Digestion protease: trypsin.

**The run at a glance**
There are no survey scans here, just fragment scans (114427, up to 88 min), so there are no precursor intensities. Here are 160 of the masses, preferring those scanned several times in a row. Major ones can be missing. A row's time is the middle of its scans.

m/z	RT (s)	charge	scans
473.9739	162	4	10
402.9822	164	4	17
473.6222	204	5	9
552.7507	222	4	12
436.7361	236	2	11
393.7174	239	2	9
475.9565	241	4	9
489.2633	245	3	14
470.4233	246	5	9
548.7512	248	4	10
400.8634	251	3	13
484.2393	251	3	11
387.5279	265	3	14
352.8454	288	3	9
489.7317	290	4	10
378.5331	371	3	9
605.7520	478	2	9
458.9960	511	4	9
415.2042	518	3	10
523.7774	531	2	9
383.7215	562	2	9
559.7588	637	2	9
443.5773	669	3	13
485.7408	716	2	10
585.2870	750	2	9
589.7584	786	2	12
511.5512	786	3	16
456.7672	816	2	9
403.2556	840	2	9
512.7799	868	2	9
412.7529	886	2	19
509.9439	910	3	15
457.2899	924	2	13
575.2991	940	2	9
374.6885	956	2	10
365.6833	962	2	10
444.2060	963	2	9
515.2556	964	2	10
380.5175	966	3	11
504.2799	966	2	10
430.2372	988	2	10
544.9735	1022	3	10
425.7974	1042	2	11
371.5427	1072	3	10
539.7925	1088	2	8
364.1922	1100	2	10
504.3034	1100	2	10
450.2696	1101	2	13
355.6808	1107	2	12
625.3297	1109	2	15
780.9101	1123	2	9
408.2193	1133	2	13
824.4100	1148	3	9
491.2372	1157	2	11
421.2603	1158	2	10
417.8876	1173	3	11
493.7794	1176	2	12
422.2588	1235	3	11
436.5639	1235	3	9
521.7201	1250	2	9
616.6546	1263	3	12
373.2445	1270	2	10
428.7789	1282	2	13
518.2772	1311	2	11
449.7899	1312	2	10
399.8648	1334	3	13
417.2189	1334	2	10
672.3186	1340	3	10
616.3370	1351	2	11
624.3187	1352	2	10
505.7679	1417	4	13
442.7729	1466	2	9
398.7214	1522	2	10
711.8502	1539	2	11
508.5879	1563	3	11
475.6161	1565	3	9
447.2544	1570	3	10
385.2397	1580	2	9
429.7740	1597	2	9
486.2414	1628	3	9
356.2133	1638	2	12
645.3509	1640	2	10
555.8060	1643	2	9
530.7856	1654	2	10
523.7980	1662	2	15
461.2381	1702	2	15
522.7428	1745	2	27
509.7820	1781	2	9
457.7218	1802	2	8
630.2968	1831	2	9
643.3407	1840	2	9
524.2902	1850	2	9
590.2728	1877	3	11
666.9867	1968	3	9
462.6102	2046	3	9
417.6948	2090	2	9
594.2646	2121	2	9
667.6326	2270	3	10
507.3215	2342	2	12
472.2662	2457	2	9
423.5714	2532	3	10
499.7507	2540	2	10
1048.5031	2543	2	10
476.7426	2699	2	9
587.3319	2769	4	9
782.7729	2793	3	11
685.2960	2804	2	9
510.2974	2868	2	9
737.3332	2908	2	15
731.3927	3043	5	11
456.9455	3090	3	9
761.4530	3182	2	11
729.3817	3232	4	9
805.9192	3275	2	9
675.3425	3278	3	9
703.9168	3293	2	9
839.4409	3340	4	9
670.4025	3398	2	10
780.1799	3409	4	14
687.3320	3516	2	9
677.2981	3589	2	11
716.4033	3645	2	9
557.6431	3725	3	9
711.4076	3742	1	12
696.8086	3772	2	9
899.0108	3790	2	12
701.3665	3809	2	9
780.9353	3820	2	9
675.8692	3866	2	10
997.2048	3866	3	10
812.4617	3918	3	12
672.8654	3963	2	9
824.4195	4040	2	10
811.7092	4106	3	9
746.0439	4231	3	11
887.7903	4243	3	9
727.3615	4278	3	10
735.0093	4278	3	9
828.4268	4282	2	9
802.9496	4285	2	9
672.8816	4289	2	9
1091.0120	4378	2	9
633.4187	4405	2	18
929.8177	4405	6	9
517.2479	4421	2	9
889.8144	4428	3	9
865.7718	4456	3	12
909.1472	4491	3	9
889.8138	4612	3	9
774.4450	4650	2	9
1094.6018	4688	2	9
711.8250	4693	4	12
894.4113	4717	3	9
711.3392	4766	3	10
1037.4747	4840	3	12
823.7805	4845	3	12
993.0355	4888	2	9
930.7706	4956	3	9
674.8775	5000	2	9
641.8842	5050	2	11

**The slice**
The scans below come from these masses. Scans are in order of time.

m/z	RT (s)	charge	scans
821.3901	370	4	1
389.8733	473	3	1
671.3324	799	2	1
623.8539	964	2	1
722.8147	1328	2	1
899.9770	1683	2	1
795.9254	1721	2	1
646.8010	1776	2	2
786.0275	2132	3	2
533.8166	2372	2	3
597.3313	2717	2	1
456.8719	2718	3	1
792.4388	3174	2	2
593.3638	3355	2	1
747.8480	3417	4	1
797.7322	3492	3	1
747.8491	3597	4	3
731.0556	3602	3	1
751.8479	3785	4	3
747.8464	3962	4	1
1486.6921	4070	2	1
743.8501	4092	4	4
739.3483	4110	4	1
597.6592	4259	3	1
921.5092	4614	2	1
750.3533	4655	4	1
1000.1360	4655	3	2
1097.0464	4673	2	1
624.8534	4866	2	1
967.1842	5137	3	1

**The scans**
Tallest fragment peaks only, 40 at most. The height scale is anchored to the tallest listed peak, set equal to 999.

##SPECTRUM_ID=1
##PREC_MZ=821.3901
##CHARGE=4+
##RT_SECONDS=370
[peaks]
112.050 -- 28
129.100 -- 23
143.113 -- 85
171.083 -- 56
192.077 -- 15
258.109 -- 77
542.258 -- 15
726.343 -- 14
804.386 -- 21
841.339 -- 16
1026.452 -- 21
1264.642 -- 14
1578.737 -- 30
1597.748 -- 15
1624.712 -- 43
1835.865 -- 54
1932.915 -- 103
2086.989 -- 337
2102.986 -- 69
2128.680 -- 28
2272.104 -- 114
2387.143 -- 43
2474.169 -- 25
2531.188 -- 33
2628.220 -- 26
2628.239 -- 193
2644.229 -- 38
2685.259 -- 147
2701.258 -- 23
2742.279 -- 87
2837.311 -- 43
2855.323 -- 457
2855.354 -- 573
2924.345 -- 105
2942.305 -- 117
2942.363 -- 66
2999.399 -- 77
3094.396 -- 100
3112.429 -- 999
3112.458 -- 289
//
Fragment ions: {"1264.642": "y13", "1835.865": "y19", "1932.915": "y20", "2086.989": "y22", "2272.104": "y24", "2387.143": "y25", "2474.169": "y26", "2531.188": "y27", "2628.239": "y28", "2685.259": "y29", "2742.279": "y30", "2855.323": "y31", "2942.363": "y32", "2999.399": "y33", "3112.429": "y34", "2837.311": "y31-H2O", "2924.345": "y32-H2O", "3094.396": "y34-H2O", "258.109": "internal P[+15.9949]GS", "542.258": "internal PGSDGK"}
Best candidate: GIP[+15.9949]GSP[+15.9949]GGPGSDGKPGPP[+15.9949]GSQGETGRP[+15.9949]GPP[+15.9949]GSPGPR, probability 15% or GIP[+15.9949]GSP[+15.9949]GGPGSDGKPGPP[+15.9949]GSQGETGRP[+15.9949]GPPGSP[+15.9949]GPR, probability 15%

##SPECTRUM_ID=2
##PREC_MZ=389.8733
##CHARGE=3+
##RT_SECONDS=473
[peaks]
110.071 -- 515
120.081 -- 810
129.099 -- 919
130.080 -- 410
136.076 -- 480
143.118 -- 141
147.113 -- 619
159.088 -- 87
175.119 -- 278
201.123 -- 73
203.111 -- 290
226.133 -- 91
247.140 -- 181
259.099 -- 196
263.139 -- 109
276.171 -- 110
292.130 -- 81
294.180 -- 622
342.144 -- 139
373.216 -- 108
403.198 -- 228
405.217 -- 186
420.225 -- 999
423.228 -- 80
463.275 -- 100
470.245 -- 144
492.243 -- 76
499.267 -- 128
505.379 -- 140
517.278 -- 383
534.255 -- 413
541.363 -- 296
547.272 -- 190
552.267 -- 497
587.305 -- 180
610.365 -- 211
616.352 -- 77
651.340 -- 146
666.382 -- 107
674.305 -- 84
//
Fragment ions: {"147.113": "y1", "294.180": "y2", "423.228": "y3", "552.267": "y4", "651.340": "y5", "420.225": "b3", "517.278": "b4", "616.352": "b5", "276.171": "y2-H2O", "405.217": "y3-H2O", "203.111": "y3-H2O^2", "534.255": "y4-H2O", "120.081": "b2-H2O^2", "403.198": "b3-NH3", "499.267": "b4-H2O", "292.130": "internal QY", "136.076": "immonium Y"}
Best candidate: KQYPVEEFK, probability 99%

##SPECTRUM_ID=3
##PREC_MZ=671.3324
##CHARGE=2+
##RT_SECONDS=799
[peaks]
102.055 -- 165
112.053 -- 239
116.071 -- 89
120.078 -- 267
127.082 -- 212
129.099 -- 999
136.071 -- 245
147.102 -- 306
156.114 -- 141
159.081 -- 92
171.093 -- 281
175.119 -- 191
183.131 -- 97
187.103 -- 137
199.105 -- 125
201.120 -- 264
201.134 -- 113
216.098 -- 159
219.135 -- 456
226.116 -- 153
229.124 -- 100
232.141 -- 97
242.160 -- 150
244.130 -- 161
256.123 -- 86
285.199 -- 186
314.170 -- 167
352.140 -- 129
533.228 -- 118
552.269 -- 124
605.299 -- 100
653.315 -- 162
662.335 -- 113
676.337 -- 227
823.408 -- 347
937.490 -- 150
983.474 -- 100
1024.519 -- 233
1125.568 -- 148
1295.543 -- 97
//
Fragment ions: {"175.119": "y1", "605.299": "y5", "676.337": "y6", "823.408": "y7", "216.098": "b2"}
Best candidate: TNTSLFANSTQR with an M+2 precursor, probability 80%

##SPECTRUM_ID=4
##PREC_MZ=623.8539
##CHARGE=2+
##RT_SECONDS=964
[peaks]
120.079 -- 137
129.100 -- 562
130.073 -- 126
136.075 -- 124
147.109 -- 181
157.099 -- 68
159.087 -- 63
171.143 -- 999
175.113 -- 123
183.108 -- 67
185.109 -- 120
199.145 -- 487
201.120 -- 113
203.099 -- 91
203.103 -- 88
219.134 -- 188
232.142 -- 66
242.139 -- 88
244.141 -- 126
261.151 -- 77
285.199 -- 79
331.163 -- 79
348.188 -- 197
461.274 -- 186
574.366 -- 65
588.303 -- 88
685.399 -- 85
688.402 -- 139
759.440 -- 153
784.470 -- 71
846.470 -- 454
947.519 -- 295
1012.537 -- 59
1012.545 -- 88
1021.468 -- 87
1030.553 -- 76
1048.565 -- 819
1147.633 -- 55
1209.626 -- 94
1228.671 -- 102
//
Fragment ions: {"348.188": "y3", "461.274": "y4", "688.402": "y6", "759.440": "y7", "846.470": "y8", "947.519": "y9", "1048.565": "y10", "1147.633": "y11", "199.145": "b2", "331.163": "y3-NH3", "1030.553": "y10-H2O", "203.103": "internal TT"}
Best candidate: VVTTSANILSNK, probability 99%

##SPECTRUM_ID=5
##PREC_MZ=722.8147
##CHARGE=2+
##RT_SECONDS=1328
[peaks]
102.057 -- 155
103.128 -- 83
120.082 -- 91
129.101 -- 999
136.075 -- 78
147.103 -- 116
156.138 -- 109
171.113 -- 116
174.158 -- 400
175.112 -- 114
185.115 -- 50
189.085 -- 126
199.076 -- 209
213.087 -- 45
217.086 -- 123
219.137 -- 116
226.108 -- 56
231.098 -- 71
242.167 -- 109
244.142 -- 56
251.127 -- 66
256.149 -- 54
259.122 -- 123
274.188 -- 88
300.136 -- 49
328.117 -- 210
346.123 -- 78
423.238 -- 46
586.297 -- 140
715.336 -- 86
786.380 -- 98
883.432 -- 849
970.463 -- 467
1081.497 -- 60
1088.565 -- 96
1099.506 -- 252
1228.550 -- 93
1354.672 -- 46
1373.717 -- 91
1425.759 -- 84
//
Fragment ions: {"423.238": "y3", "586.297": "y4", "715.336": "y5", "786.380": "y6", "883.432": "y7", "970.463": "y8", "1099.506": "y9", "1228.550": "y10", "217.086": "b2", "346.123": "b3", "1081.497": "y9-H2O", "328.117": "b3-H2O", "189.085": "a2", "213.087": "internal TE-H2O", "231.098": "internal TE", "120.082": "immonium F", "136.075": "immonium Y"}
Best candidate: DTEESPAEYTFR, probability 99%

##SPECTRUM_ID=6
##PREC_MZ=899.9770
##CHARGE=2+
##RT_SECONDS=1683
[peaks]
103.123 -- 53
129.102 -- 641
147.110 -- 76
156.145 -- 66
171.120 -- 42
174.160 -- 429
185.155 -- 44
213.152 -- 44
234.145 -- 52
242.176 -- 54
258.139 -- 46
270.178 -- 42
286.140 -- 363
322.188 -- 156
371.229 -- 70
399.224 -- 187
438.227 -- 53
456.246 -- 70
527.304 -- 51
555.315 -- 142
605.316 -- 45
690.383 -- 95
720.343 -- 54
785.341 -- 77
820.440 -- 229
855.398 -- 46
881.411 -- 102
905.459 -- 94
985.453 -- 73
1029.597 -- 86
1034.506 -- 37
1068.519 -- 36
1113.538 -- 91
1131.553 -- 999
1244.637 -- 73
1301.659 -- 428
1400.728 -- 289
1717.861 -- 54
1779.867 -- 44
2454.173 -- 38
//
Fragment ions: {"234.145": "y2", "605.316": "y5", "720.343": "y6", "905.459": "y8", "1034.506": "y9", "1131.553": "y10", "1244.637": "y11", "1301.659": "y12", "1400.728": "y13", "286.140": "b3", "399.224": "b4", "555.315": "b6", "129.102": "y1-H2O", "1113.538": "y10-H2O", "371.229": "a4"}
Best candidate: ADVIVGLPEGKDEELSK, probability 99%

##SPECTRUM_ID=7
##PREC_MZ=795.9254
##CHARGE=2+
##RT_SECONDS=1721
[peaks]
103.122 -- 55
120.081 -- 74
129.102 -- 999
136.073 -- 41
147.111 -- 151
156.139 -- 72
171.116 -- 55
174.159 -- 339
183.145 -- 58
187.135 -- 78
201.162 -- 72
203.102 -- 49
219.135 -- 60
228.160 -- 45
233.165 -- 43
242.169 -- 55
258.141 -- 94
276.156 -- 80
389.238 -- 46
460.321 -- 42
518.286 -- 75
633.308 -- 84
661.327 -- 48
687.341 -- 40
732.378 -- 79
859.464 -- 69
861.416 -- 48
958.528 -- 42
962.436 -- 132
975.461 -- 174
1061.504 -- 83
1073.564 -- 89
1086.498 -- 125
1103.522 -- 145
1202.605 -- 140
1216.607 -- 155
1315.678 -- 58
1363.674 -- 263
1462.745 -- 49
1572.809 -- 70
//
Fragment ions: {"147.111": "y1", "276.156": "y2", "389.238": "y3", "518.286": "y4", "633.308": "y5", "732.378": "y6", "861.416": "y7", "975.461": "y8", "1103.522": "y9", "1216.607": "y10", "1363.674": "y11", "1462.745": "y12", "859.464": "b7", "958.528": "b8", "1073.564": "b9", "1202.605": "b10", "1315.678": "b11", "129.102": "y1-H2O", "258.141": "y2-H2O", "1086.498": "y9-NH3", "120.081": "immonium F"}
Best candidate: KVFLQNEVDEIEK, probability 99%

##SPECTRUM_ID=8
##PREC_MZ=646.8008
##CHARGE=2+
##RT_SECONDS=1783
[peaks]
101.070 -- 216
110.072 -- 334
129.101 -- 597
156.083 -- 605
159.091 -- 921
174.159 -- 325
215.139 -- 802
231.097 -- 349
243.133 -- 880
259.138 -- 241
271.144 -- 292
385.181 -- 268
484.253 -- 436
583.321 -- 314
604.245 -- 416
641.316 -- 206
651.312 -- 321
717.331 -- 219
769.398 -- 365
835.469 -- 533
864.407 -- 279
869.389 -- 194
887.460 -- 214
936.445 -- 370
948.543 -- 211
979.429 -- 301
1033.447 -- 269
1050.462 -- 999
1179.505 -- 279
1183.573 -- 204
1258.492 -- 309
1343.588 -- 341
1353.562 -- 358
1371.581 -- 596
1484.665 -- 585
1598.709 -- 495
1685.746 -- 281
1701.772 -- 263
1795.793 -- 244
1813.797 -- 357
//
Fragment ions: {"604.245": "y5", "717.331": "y6", "864.407": "y7", "979.429": "y8", "1050.462": "y9", "1179.505": "y10", "243.133": "b2", "215.139": "a2", "110.072": "immonium H"}
Best candidate: IEADFIGHNNY, probability 99%

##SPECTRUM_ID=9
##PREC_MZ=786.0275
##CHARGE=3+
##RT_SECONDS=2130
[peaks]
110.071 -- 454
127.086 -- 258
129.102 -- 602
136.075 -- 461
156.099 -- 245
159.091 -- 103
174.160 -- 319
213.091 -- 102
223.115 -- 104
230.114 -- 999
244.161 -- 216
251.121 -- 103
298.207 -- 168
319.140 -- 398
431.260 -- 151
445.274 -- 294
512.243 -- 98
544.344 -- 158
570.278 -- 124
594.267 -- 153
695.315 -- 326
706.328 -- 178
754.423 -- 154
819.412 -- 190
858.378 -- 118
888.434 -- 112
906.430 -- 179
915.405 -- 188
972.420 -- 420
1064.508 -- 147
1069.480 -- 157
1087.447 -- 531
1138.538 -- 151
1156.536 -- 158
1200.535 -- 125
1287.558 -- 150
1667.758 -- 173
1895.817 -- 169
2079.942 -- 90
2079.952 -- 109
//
Fragment ions: {"319.140": "y2", "594.267": "y4", "695.315": "y5", "858.378": "y6", "915.405": "y7", "972.420": "y8", "1087.447": "y9", "1200.535": "y10", "1287.558": "y11", "706.328": "b7", "819.412": "b8", "1156.536": "b11", "888.434": "b9-H2O", "1138.538": "b11-H2O", "127.086": "a2", "512.243": "internal PSQAQ", "110.071": "immonium H", "136.075": "immonium Y"}
Best candidate: GPSQAQHISYSLDGGYTFQHY, probability 99%

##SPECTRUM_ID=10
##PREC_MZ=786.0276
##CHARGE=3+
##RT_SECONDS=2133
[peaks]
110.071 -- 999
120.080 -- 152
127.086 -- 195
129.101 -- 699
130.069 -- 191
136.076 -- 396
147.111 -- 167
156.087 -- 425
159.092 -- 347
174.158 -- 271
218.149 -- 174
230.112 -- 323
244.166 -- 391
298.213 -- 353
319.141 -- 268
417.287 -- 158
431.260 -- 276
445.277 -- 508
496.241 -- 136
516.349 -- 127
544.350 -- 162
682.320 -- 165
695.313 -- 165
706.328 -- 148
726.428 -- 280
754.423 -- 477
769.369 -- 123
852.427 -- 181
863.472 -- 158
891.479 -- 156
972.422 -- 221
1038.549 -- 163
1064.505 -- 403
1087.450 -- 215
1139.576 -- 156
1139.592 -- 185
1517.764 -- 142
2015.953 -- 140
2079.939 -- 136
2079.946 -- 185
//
Same precursor as scan 9 and at about the same time. The peaks in common include scan 9's b7, y2, y5, y8 and y9.
Fragment ions: {"319.141": "y2", "695.313": "y5", "972.422": "y8", "1087.450": "y9", "706.328": "b7", "127.086": "a2", "110.071": "immonium H", "120.080": "immonium F", "136.076": "immonium Y"}
Best candidate: GPSQAQHISYSLDGGYTFQHY, probability 90%

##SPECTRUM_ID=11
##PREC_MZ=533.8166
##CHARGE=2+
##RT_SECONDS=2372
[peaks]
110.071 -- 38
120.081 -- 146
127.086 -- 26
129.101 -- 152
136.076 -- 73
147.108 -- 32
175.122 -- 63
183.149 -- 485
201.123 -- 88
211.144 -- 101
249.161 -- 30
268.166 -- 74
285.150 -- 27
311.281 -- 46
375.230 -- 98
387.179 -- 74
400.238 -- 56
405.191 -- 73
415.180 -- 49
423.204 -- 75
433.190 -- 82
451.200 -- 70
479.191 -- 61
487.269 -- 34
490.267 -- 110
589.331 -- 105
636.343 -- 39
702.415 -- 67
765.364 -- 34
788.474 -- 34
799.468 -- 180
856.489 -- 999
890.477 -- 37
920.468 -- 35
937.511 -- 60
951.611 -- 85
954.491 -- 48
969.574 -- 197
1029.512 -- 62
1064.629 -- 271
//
Fragment ions: {"175.122": "y1", "490.267": "y4", "589.331": "y5", "702.415": "y6", "799.468": "y7", "400.238": "y7^2", "856.489": "y8", "969.574": "y9", "211.144": "b2", "268.166": "b3", "183.149": "a2", "201.123": "internal SL"}
Best candidate: PIGPLVDSLR, probability 99%

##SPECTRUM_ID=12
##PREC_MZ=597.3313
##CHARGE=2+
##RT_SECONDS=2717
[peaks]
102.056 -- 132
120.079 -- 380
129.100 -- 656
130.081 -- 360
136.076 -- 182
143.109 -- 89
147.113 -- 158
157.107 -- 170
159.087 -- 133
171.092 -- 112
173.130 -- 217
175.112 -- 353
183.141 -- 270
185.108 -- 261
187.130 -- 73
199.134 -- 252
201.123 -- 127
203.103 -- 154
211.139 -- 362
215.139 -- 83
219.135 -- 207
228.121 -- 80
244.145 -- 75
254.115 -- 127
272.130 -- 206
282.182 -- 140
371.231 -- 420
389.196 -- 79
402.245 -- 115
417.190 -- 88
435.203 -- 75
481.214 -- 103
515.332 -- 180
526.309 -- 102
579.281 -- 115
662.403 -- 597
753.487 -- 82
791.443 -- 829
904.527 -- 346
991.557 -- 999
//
Fragment ions: {"402.245": "y3", "515.332": "y4", "662.403": "y5", "791.443": "y6", "904.527": "y7", "991.557": "y8", "203.103": "b2", "102.056": "immonium E", "120.079": "immonium F"}
Best candidate: TTSLEFINIR, probability 99%

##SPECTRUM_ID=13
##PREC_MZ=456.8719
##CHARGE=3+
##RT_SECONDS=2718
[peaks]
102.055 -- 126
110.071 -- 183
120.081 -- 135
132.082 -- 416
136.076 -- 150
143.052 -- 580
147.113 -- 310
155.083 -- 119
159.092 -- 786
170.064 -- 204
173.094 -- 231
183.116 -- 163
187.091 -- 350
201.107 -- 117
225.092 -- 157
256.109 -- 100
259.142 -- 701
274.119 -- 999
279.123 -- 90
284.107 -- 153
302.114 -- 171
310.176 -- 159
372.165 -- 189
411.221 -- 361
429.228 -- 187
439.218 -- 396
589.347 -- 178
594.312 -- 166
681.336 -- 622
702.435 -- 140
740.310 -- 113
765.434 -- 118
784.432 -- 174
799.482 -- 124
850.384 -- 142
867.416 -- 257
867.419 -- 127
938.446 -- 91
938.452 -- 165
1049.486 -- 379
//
Fragment ions: {"147.113": "y1", "310.176": "y2", "681.336": "y5", "867.416": "y6", "938.452": "y7", "302.114": "b2", "850.384": "y6-NH3", "1049.486": "y8-H2O", "284.107": "b2-H2O", "274.119": "a2", "372.165": "internal SHF", "102.055": "immonium E", "110.071": "immonium H", "120.081": "immonium F", "136.076": "immonium Y", "159.092": "immonium W"}
Best candidate: DWEAWSHFYK, probability 99%

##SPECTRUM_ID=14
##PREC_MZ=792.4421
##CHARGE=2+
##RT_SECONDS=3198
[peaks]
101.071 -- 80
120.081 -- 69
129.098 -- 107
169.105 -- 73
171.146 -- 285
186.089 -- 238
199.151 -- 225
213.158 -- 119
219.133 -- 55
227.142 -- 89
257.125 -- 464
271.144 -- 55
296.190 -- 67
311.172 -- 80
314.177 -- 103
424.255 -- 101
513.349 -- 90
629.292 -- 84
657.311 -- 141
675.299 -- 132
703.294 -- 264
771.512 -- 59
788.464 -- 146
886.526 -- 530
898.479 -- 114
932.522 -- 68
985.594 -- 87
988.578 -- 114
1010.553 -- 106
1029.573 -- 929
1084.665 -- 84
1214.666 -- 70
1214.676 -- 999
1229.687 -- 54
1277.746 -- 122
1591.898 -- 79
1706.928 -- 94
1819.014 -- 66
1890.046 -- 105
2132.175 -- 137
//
Fragment ions: {"788.464": "y7", "988.578": "y9", "1214.676": "y11", "186.089": "b2", "257.125": "b3"}
Best candidate: ANALPETVSVLINSR, probability 90%

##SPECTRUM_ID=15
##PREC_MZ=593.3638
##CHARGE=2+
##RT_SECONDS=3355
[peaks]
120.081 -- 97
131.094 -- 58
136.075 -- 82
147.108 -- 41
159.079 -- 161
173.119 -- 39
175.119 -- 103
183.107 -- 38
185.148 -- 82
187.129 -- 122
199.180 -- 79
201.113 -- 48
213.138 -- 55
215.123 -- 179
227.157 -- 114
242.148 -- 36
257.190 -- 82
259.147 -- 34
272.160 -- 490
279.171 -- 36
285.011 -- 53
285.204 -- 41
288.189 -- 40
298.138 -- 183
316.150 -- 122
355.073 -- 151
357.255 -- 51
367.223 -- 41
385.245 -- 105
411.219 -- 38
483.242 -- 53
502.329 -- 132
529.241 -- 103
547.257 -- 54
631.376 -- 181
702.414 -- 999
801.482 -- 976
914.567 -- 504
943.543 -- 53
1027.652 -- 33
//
Fragment ions: {"175.119": "y1", "631.376": "y5", "702.414": "y6", "801.482": "y7", "914.567": "y8", "1027.652": "y9", "159.079": "b2", "272.160": "b3", "385.245": "b4"}
Best candidate: TGLLVAETLLR, probability 99%

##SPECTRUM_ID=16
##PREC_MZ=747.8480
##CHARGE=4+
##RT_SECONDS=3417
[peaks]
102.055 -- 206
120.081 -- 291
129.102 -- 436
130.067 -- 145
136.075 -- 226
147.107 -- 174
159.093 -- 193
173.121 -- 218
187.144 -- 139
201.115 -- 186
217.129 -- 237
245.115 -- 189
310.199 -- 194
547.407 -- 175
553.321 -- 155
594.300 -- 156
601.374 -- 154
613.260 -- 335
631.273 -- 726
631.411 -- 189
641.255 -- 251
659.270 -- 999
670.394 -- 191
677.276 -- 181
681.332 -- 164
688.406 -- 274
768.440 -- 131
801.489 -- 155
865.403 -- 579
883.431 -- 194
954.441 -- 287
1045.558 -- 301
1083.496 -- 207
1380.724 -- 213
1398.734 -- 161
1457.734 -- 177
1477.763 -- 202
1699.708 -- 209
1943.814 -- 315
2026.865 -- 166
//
Fragment ions: {"594.300": "y4", "681.332": "y5", "954.441": "y7", "1083.496": "y8", "1699.708": "y13", "1943.814": "y15", "601.374": "b5", "688.406": "b6", "801.489": "b7", "1045.558": "b9", "129.102": "y1-H2O", "865.403": "y6-H2O", "670.394": "b6-H2O", "102.055": "immonium E", "120.081": "immonium F", "136.075": "immonium Y", "159.093": "immonium W"}
Best candidate: KYPIVSIEDPFAEDDWEAW[+15.9949]SHFYK, probability 40%

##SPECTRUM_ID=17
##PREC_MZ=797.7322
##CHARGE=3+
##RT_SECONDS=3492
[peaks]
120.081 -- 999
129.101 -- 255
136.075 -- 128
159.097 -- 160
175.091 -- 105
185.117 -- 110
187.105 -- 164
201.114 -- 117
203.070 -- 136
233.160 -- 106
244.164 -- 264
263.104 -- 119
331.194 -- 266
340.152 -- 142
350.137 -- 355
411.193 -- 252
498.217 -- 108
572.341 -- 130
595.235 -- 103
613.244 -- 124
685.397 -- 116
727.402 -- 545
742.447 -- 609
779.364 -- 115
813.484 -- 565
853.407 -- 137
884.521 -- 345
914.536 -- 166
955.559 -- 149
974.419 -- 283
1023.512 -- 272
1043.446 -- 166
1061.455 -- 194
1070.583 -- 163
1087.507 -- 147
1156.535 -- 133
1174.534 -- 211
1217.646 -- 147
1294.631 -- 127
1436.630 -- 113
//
Fragment ions: {"244.164": "y2", "331.194": "y3", "572.341": "y5", "742.447": "y7", "813.484": "y8", "884.521": "y9", "955.559": "y10", "1070.583": "y11", "1217.646": "y12", "203.070": "b2", "350.137": "b3", "1061.455": "b10", "1174.534": "b11", "1436.630": "b13", "129.101": "y1-H2O", "1043.446": "b10-H2O", "1156.535": "b11-H2O", "263.104": "internal DF", "120.081": "immonium F"}
Best candidate: SDFLGDTHSTIFDAAAGIQLSPK, probability 99%

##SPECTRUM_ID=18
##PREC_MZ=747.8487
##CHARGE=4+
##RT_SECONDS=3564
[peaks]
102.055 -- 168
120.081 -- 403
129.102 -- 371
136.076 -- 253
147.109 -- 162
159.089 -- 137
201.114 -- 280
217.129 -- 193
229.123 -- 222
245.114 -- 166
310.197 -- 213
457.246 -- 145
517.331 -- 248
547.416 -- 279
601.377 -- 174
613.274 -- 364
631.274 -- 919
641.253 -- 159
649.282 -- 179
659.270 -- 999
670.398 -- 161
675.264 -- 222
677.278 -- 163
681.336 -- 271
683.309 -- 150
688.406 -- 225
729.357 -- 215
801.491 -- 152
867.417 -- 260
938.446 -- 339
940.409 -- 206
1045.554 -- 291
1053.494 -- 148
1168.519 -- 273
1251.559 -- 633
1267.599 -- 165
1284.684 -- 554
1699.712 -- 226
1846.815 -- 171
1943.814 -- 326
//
Fragment ions: {"457.246": "y3", "229.123": "y3^2", "681.336": "y5", "867.417": "y6", "938.446": "y7", "1699.712": "y13", "1943.814": "y15", "601.377": "b5", "688.406": "b6", "801.491": "b7", "1045.554": "b9", "129.102": "y1-H2O", "1251.559": "y9-H2O", "670.398": "b6-H2O", "675.264": "internal PFAEDD", "102.055": "immonium E", "120.081": "immonium F", "136.076": "immonium Y"}
Best candidate: KYPIVSIEDPFAEDDW[+15.9949]EAWSHFYK, probability 20% or KYPIVSIEDP[+15.9949]FAEDDWEAWSHFYK, probability 15%

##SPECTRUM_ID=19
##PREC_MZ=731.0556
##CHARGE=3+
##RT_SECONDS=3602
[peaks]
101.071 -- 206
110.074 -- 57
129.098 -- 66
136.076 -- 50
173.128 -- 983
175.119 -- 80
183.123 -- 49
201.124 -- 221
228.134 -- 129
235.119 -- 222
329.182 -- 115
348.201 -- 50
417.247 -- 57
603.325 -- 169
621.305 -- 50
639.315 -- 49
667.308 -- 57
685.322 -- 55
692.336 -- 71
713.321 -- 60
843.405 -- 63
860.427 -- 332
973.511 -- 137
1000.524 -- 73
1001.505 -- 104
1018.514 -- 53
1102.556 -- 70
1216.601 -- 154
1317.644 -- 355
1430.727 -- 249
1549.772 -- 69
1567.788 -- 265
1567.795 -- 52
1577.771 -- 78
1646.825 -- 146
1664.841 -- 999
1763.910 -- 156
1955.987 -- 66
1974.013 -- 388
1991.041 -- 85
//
Fragment ions: {"175.119": "y1", "417.247": "y3", "603.325": "y4", "860.427": "y6", "973.511": "y7", "1102.556": "y8", "1216.601": "y9", "1317.644": "y10", "1430.727": "y11", "1567.788": "y12", "1664.841": "y13", "1763.910": "y14", "1991.041": "y16", "201.124": "b2", "329.182": "b3", "843.405": "y6-NH3", "1549.772": "y12-H2O", "1646.825": "y13-H2O", "1974.013": "y16-NH3", "173.128": "a2", "228.134": "internal VQ", "235.119": "internal PH", "348.201": "internal PHL", "692.336": "internal PHLTNE", "101.071": "immonium Q", "110.074": "immonium H"}
Best candidate: TVQVVPHLTNEIQEWIER, probability 99%

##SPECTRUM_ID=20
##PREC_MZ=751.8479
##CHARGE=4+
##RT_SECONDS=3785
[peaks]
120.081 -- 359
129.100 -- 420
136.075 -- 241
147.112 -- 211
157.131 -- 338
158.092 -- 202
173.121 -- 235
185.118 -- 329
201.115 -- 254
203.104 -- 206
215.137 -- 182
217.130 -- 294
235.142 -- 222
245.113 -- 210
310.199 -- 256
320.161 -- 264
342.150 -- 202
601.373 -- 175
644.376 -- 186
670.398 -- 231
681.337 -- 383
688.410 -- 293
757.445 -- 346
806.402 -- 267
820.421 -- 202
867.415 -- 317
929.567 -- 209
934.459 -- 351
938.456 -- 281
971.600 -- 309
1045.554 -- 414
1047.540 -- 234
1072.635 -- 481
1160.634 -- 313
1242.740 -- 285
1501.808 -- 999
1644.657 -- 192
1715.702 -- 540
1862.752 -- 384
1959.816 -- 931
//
Fragment ions: {"147.112": "y1", "681.337": "y5", "867.415": "y6", "938.456": "y7", "1644.657": "y12", "1715.702": "y13", "1862.752": "y14", "1959.816": "y15", "601.373": "b5", "688.410": "b6", "1045.554": "b9", "670.398": "b6-H2O", "120.081": "immonium F", "136.075": "immonium Y"}
Best candidate: KYPIVSIEDPFAEDDW[+31.9898]EAWSHFYK, probability 35%

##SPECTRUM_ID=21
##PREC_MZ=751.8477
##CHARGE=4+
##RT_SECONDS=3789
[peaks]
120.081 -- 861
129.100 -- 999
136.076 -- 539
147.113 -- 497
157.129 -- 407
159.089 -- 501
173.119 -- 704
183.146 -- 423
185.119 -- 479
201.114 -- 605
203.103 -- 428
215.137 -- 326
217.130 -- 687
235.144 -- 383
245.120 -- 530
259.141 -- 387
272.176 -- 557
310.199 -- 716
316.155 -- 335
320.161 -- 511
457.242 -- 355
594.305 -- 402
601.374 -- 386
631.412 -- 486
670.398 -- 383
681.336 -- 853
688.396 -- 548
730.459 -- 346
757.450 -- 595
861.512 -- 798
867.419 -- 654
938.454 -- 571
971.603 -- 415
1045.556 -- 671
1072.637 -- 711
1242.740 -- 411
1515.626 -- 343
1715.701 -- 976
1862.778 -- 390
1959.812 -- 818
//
Against scan 13, the neutral mass is about 1635.77 Da heavier. The peaks in common include that scan's y1, y5, y6 and y7.
Fragment ions: {"147.113": "y1", "457.242": "y3", "594.305": "y4", "681.336": "y5", "867.419": "y6", "938.454": "y7", "1515.626": "y11", "1715.701": "y13", "1862.778": "y14", "1959.812": "y15", "601.374": "b5", "688.396": "b6", "1045.556": "b9", "670.398": "b6-H2O", "120.081": "immonium F", "136.076": "immonium Y", "159.089": "immonium W"}
Best candidate: KYPIVSIEDPFAEDDW[+31.9898]EAWSHFYK, probability 85%

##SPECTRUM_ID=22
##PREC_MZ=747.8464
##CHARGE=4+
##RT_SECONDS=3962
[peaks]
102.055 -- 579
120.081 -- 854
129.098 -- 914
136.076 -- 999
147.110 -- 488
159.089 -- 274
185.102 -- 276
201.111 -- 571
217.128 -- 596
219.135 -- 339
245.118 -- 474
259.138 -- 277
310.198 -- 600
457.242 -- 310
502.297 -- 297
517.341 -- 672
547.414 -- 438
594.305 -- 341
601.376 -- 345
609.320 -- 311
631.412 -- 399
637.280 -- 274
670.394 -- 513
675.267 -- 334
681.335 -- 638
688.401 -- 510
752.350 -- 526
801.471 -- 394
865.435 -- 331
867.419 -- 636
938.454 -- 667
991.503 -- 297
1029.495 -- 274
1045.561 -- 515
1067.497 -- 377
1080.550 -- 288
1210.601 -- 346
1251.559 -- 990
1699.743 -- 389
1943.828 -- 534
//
Fragment ions: {"457.242": "y3", "594.305": "y4", "681.335": "y5", "867.419": "y6", "938.454": "y7", "1067.497": "y8", "1943.828": "y15", "502.297": "b4", "601.376": "b5", "688.401": "b6", "1045.561": "b9", "670.394": "b6-H2O", "102.055": "immonium E", "120.081": "immonium F", "136.076": "immonium Y"}
Best candidate: KYPIVSIEDP[+15.9949]FAEDDWEAWSHFYK, probability 25% or KYPIVSIEDPFAEDDW[+15.9949]EAWSHFYK, probability 15%

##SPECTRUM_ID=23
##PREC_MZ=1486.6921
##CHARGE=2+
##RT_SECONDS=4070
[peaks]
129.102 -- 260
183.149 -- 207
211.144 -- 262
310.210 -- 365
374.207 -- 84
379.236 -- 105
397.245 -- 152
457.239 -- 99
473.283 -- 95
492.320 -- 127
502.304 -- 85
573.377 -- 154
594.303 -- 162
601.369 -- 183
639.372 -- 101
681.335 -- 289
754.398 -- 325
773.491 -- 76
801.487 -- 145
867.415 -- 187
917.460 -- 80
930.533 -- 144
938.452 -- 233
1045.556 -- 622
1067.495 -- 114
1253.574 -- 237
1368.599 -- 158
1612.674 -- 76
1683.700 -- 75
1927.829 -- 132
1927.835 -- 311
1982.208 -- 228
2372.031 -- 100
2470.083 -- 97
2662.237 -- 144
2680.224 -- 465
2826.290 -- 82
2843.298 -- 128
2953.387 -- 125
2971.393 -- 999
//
Against scan 21, this peptide measures about 31.99 Da lighter. The peaks in common include that scan's b5, b9, y4, y5, y6 and y7. Moved by the same mass: scan 21's y13 to 1683.700, y15 to 1927.829.
Fragment ions: {"594.303": "y4", "681.335": "y5", "867.415": "y6", "938.452": "y7", "1067.495": "y8", "1253.574": "y9", "1368.599": "y10", "1612.674": "y12", "1683.700": "y13", "1927.829": "y15", "2372.031": "y19", "502.304": "b4", "601.369": "b5", "801.487": "b7", "930.533": "b8", "1045.556": "b9", "2826.290": "b23", "129.102": "y1-H2O", "573.377": "a5", "773.491": "a7", "310.210": "internal PIV", "374.207": "internal YPI", "397.245": "internal PIVS", "639.372": "internal PIVSIE"}
Best candidate: KYPIVSIEDPFAEDDWEAWSHFYK, probability 99%

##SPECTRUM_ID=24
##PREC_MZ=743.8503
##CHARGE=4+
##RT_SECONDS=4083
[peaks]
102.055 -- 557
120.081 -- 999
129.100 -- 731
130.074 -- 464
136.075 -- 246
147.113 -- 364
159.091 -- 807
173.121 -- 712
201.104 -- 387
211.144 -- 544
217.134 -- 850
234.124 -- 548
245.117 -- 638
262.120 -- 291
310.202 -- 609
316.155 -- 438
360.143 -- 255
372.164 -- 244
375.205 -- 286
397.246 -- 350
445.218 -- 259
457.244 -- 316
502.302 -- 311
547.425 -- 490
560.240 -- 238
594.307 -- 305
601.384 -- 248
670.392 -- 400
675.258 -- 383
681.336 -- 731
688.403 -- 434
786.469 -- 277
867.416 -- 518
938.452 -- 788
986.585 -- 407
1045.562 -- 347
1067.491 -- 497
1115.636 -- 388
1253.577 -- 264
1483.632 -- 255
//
Same neutral mass as scan 23, in a different charge state and at about the same time. Recurring here: that scan's b4, b9, y4, y5, y6, y7, y8 and y9.
Fragment ions: {"147.113": "y1", "457.244": "y3", "594.307": "y4", "681.336": "y5", "867.416": "y6", "938.452": "y7", "1067.491": "y8", "1253.577": "y9", "1483.632": "y11", "502.302": "b4", "688.403": "b6", "1045.562": "b9", "670.392": "b6-H2O", "211.144": "internal PI", "372.164": "internal SHF", "397.246": "internal PIVS", "102.055": "immonium E", "120.081": "immonium F", "136.075": "immonium Y", "159.091": "immonium W"}
Best candidate: KYPIVSIEDPFAEDDWEAWSHFYK, probability 99%

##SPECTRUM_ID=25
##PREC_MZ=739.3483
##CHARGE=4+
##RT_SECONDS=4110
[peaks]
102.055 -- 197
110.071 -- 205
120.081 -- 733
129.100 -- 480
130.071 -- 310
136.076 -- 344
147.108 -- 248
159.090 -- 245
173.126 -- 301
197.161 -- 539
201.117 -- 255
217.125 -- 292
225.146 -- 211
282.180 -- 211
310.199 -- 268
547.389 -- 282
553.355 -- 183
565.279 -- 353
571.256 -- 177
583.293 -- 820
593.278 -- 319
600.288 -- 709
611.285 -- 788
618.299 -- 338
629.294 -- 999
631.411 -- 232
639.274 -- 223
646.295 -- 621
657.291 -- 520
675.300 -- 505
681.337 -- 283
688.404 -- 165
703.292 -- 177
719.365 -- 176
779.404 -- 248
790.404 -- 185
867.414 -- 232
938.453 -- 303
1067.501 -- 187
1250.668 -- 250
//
Fragment ions: {"681.337": "y5", "867.414": "y6", "938.453": "y7", "1067.501": "y8", "688.404": "b6", "102.055": "immonium E", "110.071": "immonium H", "120.081": "immonium F", "136.076": "immonium Y", "159.090": "immonium W"}
Best candidate: KYPIVSIEDPFAED[-18.0106]DWEAWSHFYK, probability 10% or KYPIVSIEDPFAEDD[-18.0106]WEAWSHFYK, probability 10% or KYPIVSIED[-18.0106]PFAEDDWEAWSHFYK, probability 10%

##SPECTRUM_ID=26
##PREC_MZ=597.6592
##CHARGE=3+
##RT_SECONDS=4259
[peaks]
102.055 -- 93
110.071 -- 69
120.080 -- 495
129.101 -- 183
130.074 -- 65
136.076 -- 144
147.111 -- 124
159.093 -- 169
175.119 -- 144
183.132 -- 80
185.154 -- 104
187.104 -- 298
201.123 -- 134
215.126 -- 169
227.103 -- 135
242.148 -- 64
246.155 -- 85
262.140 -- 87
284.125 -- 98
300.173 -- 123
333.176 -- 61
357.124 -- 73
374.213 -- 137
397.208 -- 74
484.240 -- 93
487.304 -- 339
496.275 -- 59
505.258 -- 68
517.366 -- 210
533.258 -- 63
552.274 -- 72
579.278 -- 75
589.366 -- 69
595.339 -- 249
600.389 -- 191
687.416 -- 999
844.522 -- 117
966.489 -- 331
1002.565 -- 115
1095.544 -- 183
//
Fragment ions: {"175.119": "y1", "246.155": "y2", "374.213": "y3", "487.304": "y4", "600.389": "y5", "687.416": "y6", "1002.565": "y9", "496.275": "b5-H2O", "120.080": "immonium F"}
Best candidate: VSIVDAGFDSISLLQAR, probability 90%

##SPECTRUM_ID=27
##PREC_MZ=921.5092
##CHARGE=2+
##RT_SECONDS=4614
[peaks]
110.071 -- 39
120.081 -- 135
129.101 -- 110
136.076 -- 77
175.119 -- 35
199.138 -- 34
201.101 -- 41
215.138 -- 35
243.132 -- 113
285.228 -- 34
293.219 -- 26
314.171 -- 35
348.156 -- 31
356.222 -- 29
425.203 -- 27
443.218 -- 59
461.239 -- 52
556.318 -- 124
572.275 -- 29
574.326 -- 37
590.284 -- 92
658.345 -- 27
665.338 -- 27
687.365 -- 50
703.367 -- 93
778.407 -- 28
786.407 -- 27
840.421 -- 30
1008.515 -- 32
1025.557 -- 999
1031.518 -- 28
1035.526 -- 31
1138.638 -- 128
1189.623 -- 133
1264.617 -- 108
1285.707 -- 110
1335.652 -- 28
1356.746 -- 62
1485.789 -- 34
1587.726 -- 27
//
Fragment ions: {"175.119": "y1", "556.318": "y5", "687.365": "y6", "1025.557": "y9", "1138.638": "y10", "1356.746": "y12", "1485.789": "y13", "243.132": "b2", "356.222": "b3", "703.367": "b6", "1285.707": "b11", "1008.515": "y9-NH3", "215.138": "a2", "314.171": "internal IEA", "348.156": "internal EAF", "461.239": "internal IEAF", "120.081": "immonium F"}
Best candidate: IEIEAFIPQLMPGVQR with an M+1 precursor, probability 99%

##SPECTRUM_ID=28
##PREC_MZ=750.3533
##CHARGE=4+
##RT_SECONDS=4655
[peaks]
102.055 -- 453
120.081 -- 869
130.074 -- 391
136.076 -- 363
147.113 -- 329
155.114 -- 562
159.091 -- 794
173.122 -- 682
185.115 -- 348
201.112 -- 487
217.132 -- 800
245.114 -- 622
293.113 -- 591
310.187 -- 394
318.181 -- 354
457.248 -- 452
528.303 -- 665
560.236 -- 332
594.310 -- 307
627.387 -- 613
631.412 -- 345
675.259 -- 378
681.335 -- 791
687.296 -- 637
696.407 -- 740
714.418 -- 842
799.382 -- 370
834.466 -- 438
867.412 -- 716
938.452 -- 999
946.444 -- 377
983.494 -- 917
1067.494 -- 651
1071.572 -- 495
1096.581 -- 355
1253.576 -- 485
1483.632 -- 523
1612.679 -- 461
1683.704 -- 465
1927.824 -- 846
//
Against scan 24, the neutral mass is about 26.01 Da heavier. The peaks in common include that scan's y1, y3, y5, y6, y7, y8, y9 and y11. Moved by the same mass: that scan's b6 to 714.418, b9 to 1071.572.
Fragment ions: {"147.113": "y1", "457.248": "y3", "681.335": "y5", "867.412": "y6", "938.452": "y7", "1067.494": "y8", "1253.576": "y9", "1483.632": "y11", "1612.679": "y12", "1683.704": "y13", "1927.824": "y15", "318.181": "b2", "627.387": "b5", "714.418": "b6", "1071.572": "b9", "696.407": "b6-H2O", "560.236": "internal PFAED", "675.259": "internal PFAEDD", "102.055": "immonium E", "120.081": "immonium F", "136.076": "immonium Y", "159.091": "immonium W"}
Best candidate: [+26.0157]-KYPIVSIEDPFAEDDWEAWSHFYK, probability 90%

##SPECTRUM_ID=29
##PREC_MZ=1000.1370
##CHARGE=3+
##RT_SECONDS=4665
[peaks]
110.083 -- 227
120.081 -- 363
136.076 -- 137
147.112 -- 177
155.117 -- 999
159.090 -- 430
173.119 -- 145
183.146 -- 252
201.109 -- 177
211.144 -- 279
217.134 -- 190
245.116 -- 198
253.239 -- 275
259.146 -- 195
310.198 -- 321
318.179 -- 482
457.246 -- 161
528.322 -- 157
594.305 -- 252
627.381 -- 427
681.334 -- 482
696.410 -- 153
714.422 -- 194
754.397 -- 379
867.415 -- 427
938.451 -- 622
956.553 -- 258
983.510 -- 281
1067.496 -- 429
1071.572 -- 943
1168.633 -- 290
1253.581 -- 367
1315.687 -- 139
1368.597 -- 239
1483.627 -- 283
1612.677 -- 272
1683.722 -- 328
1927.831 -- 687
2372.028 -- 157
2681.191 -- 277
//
Same neutral mass as scan 28, in a different charge state and at about the same time. Shared peaks include that scan's y6, y7, y8, y9, y11, y12, y13 and y15.
Fragment ions: {"147.112": "y1", "457.246": "y3", "594.305": "y4", "681.334": "y5", "867.415": "y6", "938.451": "y7", "1067.496": "y8", "1253.581": "y9", "1368.597": "y10", "1483.627": "y11", "1612.677": "y12", "1683.722": "y13", "1927.831": "y15", "2372.028": "y19", "2681.191": "y22", "155.117": "b1", "318.179": "b2", "528.322": "b4", "627.381": "b5", "714.422": "b6", "956.553": "b8", "1071.572": "b9", "1168.633": "b10", "1315.687": "b11", "696.410": "b6-H2O", "211.144": "internal PI", "120.081": "immonium F", "136.076": "immonium Y", "159.090": "immonium W"}
Best candidate: [+26.0157]-KYPIVSIEDPFAEDDWEAWSHFYK, probability 90%

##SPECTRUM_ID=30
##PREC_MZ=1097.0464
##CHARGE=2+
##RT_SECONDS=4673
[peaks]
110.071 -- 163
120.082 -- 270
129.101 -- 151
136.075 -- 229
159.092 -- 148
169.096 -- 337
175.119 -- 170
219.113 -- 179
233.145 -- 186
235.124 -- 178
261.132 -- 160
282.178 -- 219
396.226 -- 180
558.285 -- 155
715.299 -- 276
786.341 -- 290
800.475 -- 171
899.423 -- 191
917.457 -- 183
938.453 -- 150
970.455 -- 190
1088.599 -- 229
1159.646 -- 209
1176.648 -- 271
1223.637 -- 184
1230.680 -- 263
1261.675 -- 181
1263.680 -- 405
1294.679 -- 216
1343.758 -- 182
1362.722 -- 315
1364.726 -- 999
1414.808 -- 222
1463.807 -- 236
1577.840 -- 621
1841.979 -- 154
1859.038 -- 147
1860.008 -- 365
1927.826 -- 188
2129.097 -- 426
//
Fragment ions: {"175.119": "y1", "800.475": "y7", "1223.637": "y10", "1294.679": "y11", "715.299": "b6", "786.341": "b7", "899.423": "b8", "970.455": "b9", "1159.646": "y10-CH4SO", "1230.680": "y11-CH4SO", "1343.758": "y12-CH4SO", "1414.808": "y13-CH4SO", "110.071": "immonium H", "120.082": "immonium F", "136.075": "immonium Y"}
Best candidate: SFVDHEALAYLM[+15.9949]LANDLVR, probability 90%

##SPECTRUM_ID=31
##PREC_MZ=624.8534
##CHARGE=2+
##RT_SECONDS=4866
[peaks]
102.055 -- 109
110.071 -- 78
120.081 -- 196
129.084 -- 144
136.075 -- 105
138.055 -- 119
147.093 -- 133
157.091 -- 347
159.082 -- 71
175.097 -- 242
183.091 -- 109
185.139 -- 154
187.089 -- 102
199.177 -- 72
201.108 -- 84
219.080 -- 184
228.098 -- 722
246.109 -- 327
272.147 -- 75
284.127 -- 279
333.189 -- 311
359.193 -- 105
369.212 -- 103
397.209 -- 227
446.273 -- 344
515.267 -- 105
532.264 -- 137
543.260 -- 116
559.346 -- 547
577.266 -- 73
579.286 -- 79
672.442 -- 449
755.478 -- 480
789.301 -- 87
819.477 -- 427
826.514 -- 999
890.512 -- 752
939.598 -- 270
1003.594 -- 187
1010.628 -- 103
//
Fragment ions: {"333.189": "y3", "446.273": "y4", "672.442": "y6", "819.477": "y7", "890.512": "y8", "1003.594": "y9", "246.109": "b3", "359.193": "b4", "577.266": "b6", "755.478": "y7-CH4SO", "826.514": "y8-CH4SO", "939.598": "y9-CH4SO", "228.098": "b3-H2O", "219.080": "internal AM[+15.9949]"}
Best candidate: SSALAM[+15.9949]ILLGTR, probability 99%

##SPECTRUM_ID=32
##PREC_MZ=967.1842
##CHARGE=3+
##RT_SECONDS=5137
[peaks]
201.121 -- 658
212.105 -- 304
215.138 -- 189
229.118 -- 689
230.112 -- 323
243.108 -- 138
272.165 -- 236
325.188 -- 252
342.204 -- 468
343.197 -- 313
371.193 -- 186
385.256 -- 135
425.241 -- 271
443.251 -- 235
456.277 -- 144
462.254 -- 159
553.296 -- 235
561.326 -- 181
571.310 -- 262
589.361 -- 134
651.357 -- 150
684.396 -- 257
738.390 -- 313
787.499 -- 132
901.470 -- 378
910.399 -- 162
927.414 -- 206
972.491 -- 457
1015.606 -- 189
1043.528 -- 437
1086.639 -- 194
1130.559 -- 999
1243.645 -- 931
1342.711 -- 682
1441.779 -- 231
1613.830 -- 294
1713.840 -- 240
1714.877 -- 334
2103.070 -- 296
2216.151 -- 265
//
Fragment ions: {"385.256": "y3", "651.357": "y5", "738.390": "y6", "972.491": "y8", "1043.528": "y9", "1130.559": "y10", "1243.645": "y11", "1342.711": "y12", "1441.779": "y13", "1613.830": "y15", "1714.877": "y16", "2103.070": "y20", "2216.151": "y21", "229.118": "b2", "342.204": "b3", "443.251": "b4", "571.310": "b5", "684.396": "b6", "425.241": "b4-H2O", "553.296": "b5-H2O", "201.121": "a2", "212.105": "internal TQ-H2O", "215.138": "internal IT", "230.112": "internal TQ", "325.188": "internal ITQ-H2O", "343.197": "internal ITQ", "371.193": "internal GDVV"}
Best candidate: DIITQIISSTITGDVVLSAAYSHELPR, probability 99%

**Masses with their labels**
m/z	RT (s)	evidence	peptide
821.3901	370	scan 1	GIP[+15.9949]GSP[+15.9949]GGPGSDGKPGPP[+15.9949]GSQGETGRP[+15.9949]GPP[+15.9949]GSPGPR (only a guess)
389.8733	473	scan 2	KQYPVEEFK
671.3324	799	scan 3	TNTSLFANSTQR with an M+2 precursor (uncertain)
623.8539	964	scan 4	VVTTSANILSNK
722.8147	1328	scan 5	DTEESPAEYTFR
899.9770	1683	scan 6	ADVIVGLPEGKDEELSK
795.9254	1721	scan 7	KVFLQNEVDEIEK
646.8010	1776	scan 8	IEADFIGHNNY
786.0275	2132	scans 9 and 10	GPSQAQHISYSLDGGYTFQHY
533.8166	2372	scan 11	PIGPLVDSLR
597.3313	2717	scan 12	TTSLEFINIR
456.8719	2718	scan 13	DWEAWSHFYK
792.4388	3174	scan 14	ANALPETVSVLINSR
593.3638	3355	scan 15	TGLLVAETLLR
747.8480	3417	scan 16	KYPIVSIEDPFAEDDWEAW[+15.9949]SHFYK (only a guess)
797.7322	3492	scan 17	SDFLGDTHSTIFDAAAGIQLSPK
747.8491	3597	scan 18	KYPIVSIEDPFAEDDW[+15.9949]EAWSHFYK (only a guess)
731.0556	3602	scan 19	TVQVVPHLTNEIQEWIER
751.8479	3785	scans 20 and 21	KYPIVSIEDPFAEDDW[+31.9898]EAWSHFYK
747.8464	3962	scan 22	KYPIVSIEDP[+15.9949]FAEDDWEAWSHFYK (only a guess)
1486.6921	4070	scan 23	KYPIVSIEDPFAEDDWEAWSHFYK
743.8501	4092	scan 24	KYPIVSIEDPFAEDDWEAWSHFYK
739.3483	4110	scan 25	KYPIVSIEDPFAED[-18.0106]DWEAWSHFYK (only a guess)
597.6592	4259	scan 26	VSIVDAGFDSISLLQAR
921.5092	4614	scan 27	IEIEAFIPQLMPGVQR with an M+1 precursor
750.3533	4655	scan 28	[+26.0157]-KYPIVSIEDPFAEDDWEAWSHFYK
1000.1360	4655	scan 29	[+26.0157]-KYPIVSIEDPFAEDDWEAWSHFYK
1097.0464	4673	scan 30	SFVDHEALAYLM[+15.9949]LANDLVR
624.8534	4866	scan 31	SSALAM[+15.9949]ILLGTR
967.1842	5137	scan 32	DIITQIISSTITGDVVLSAAYSHELPR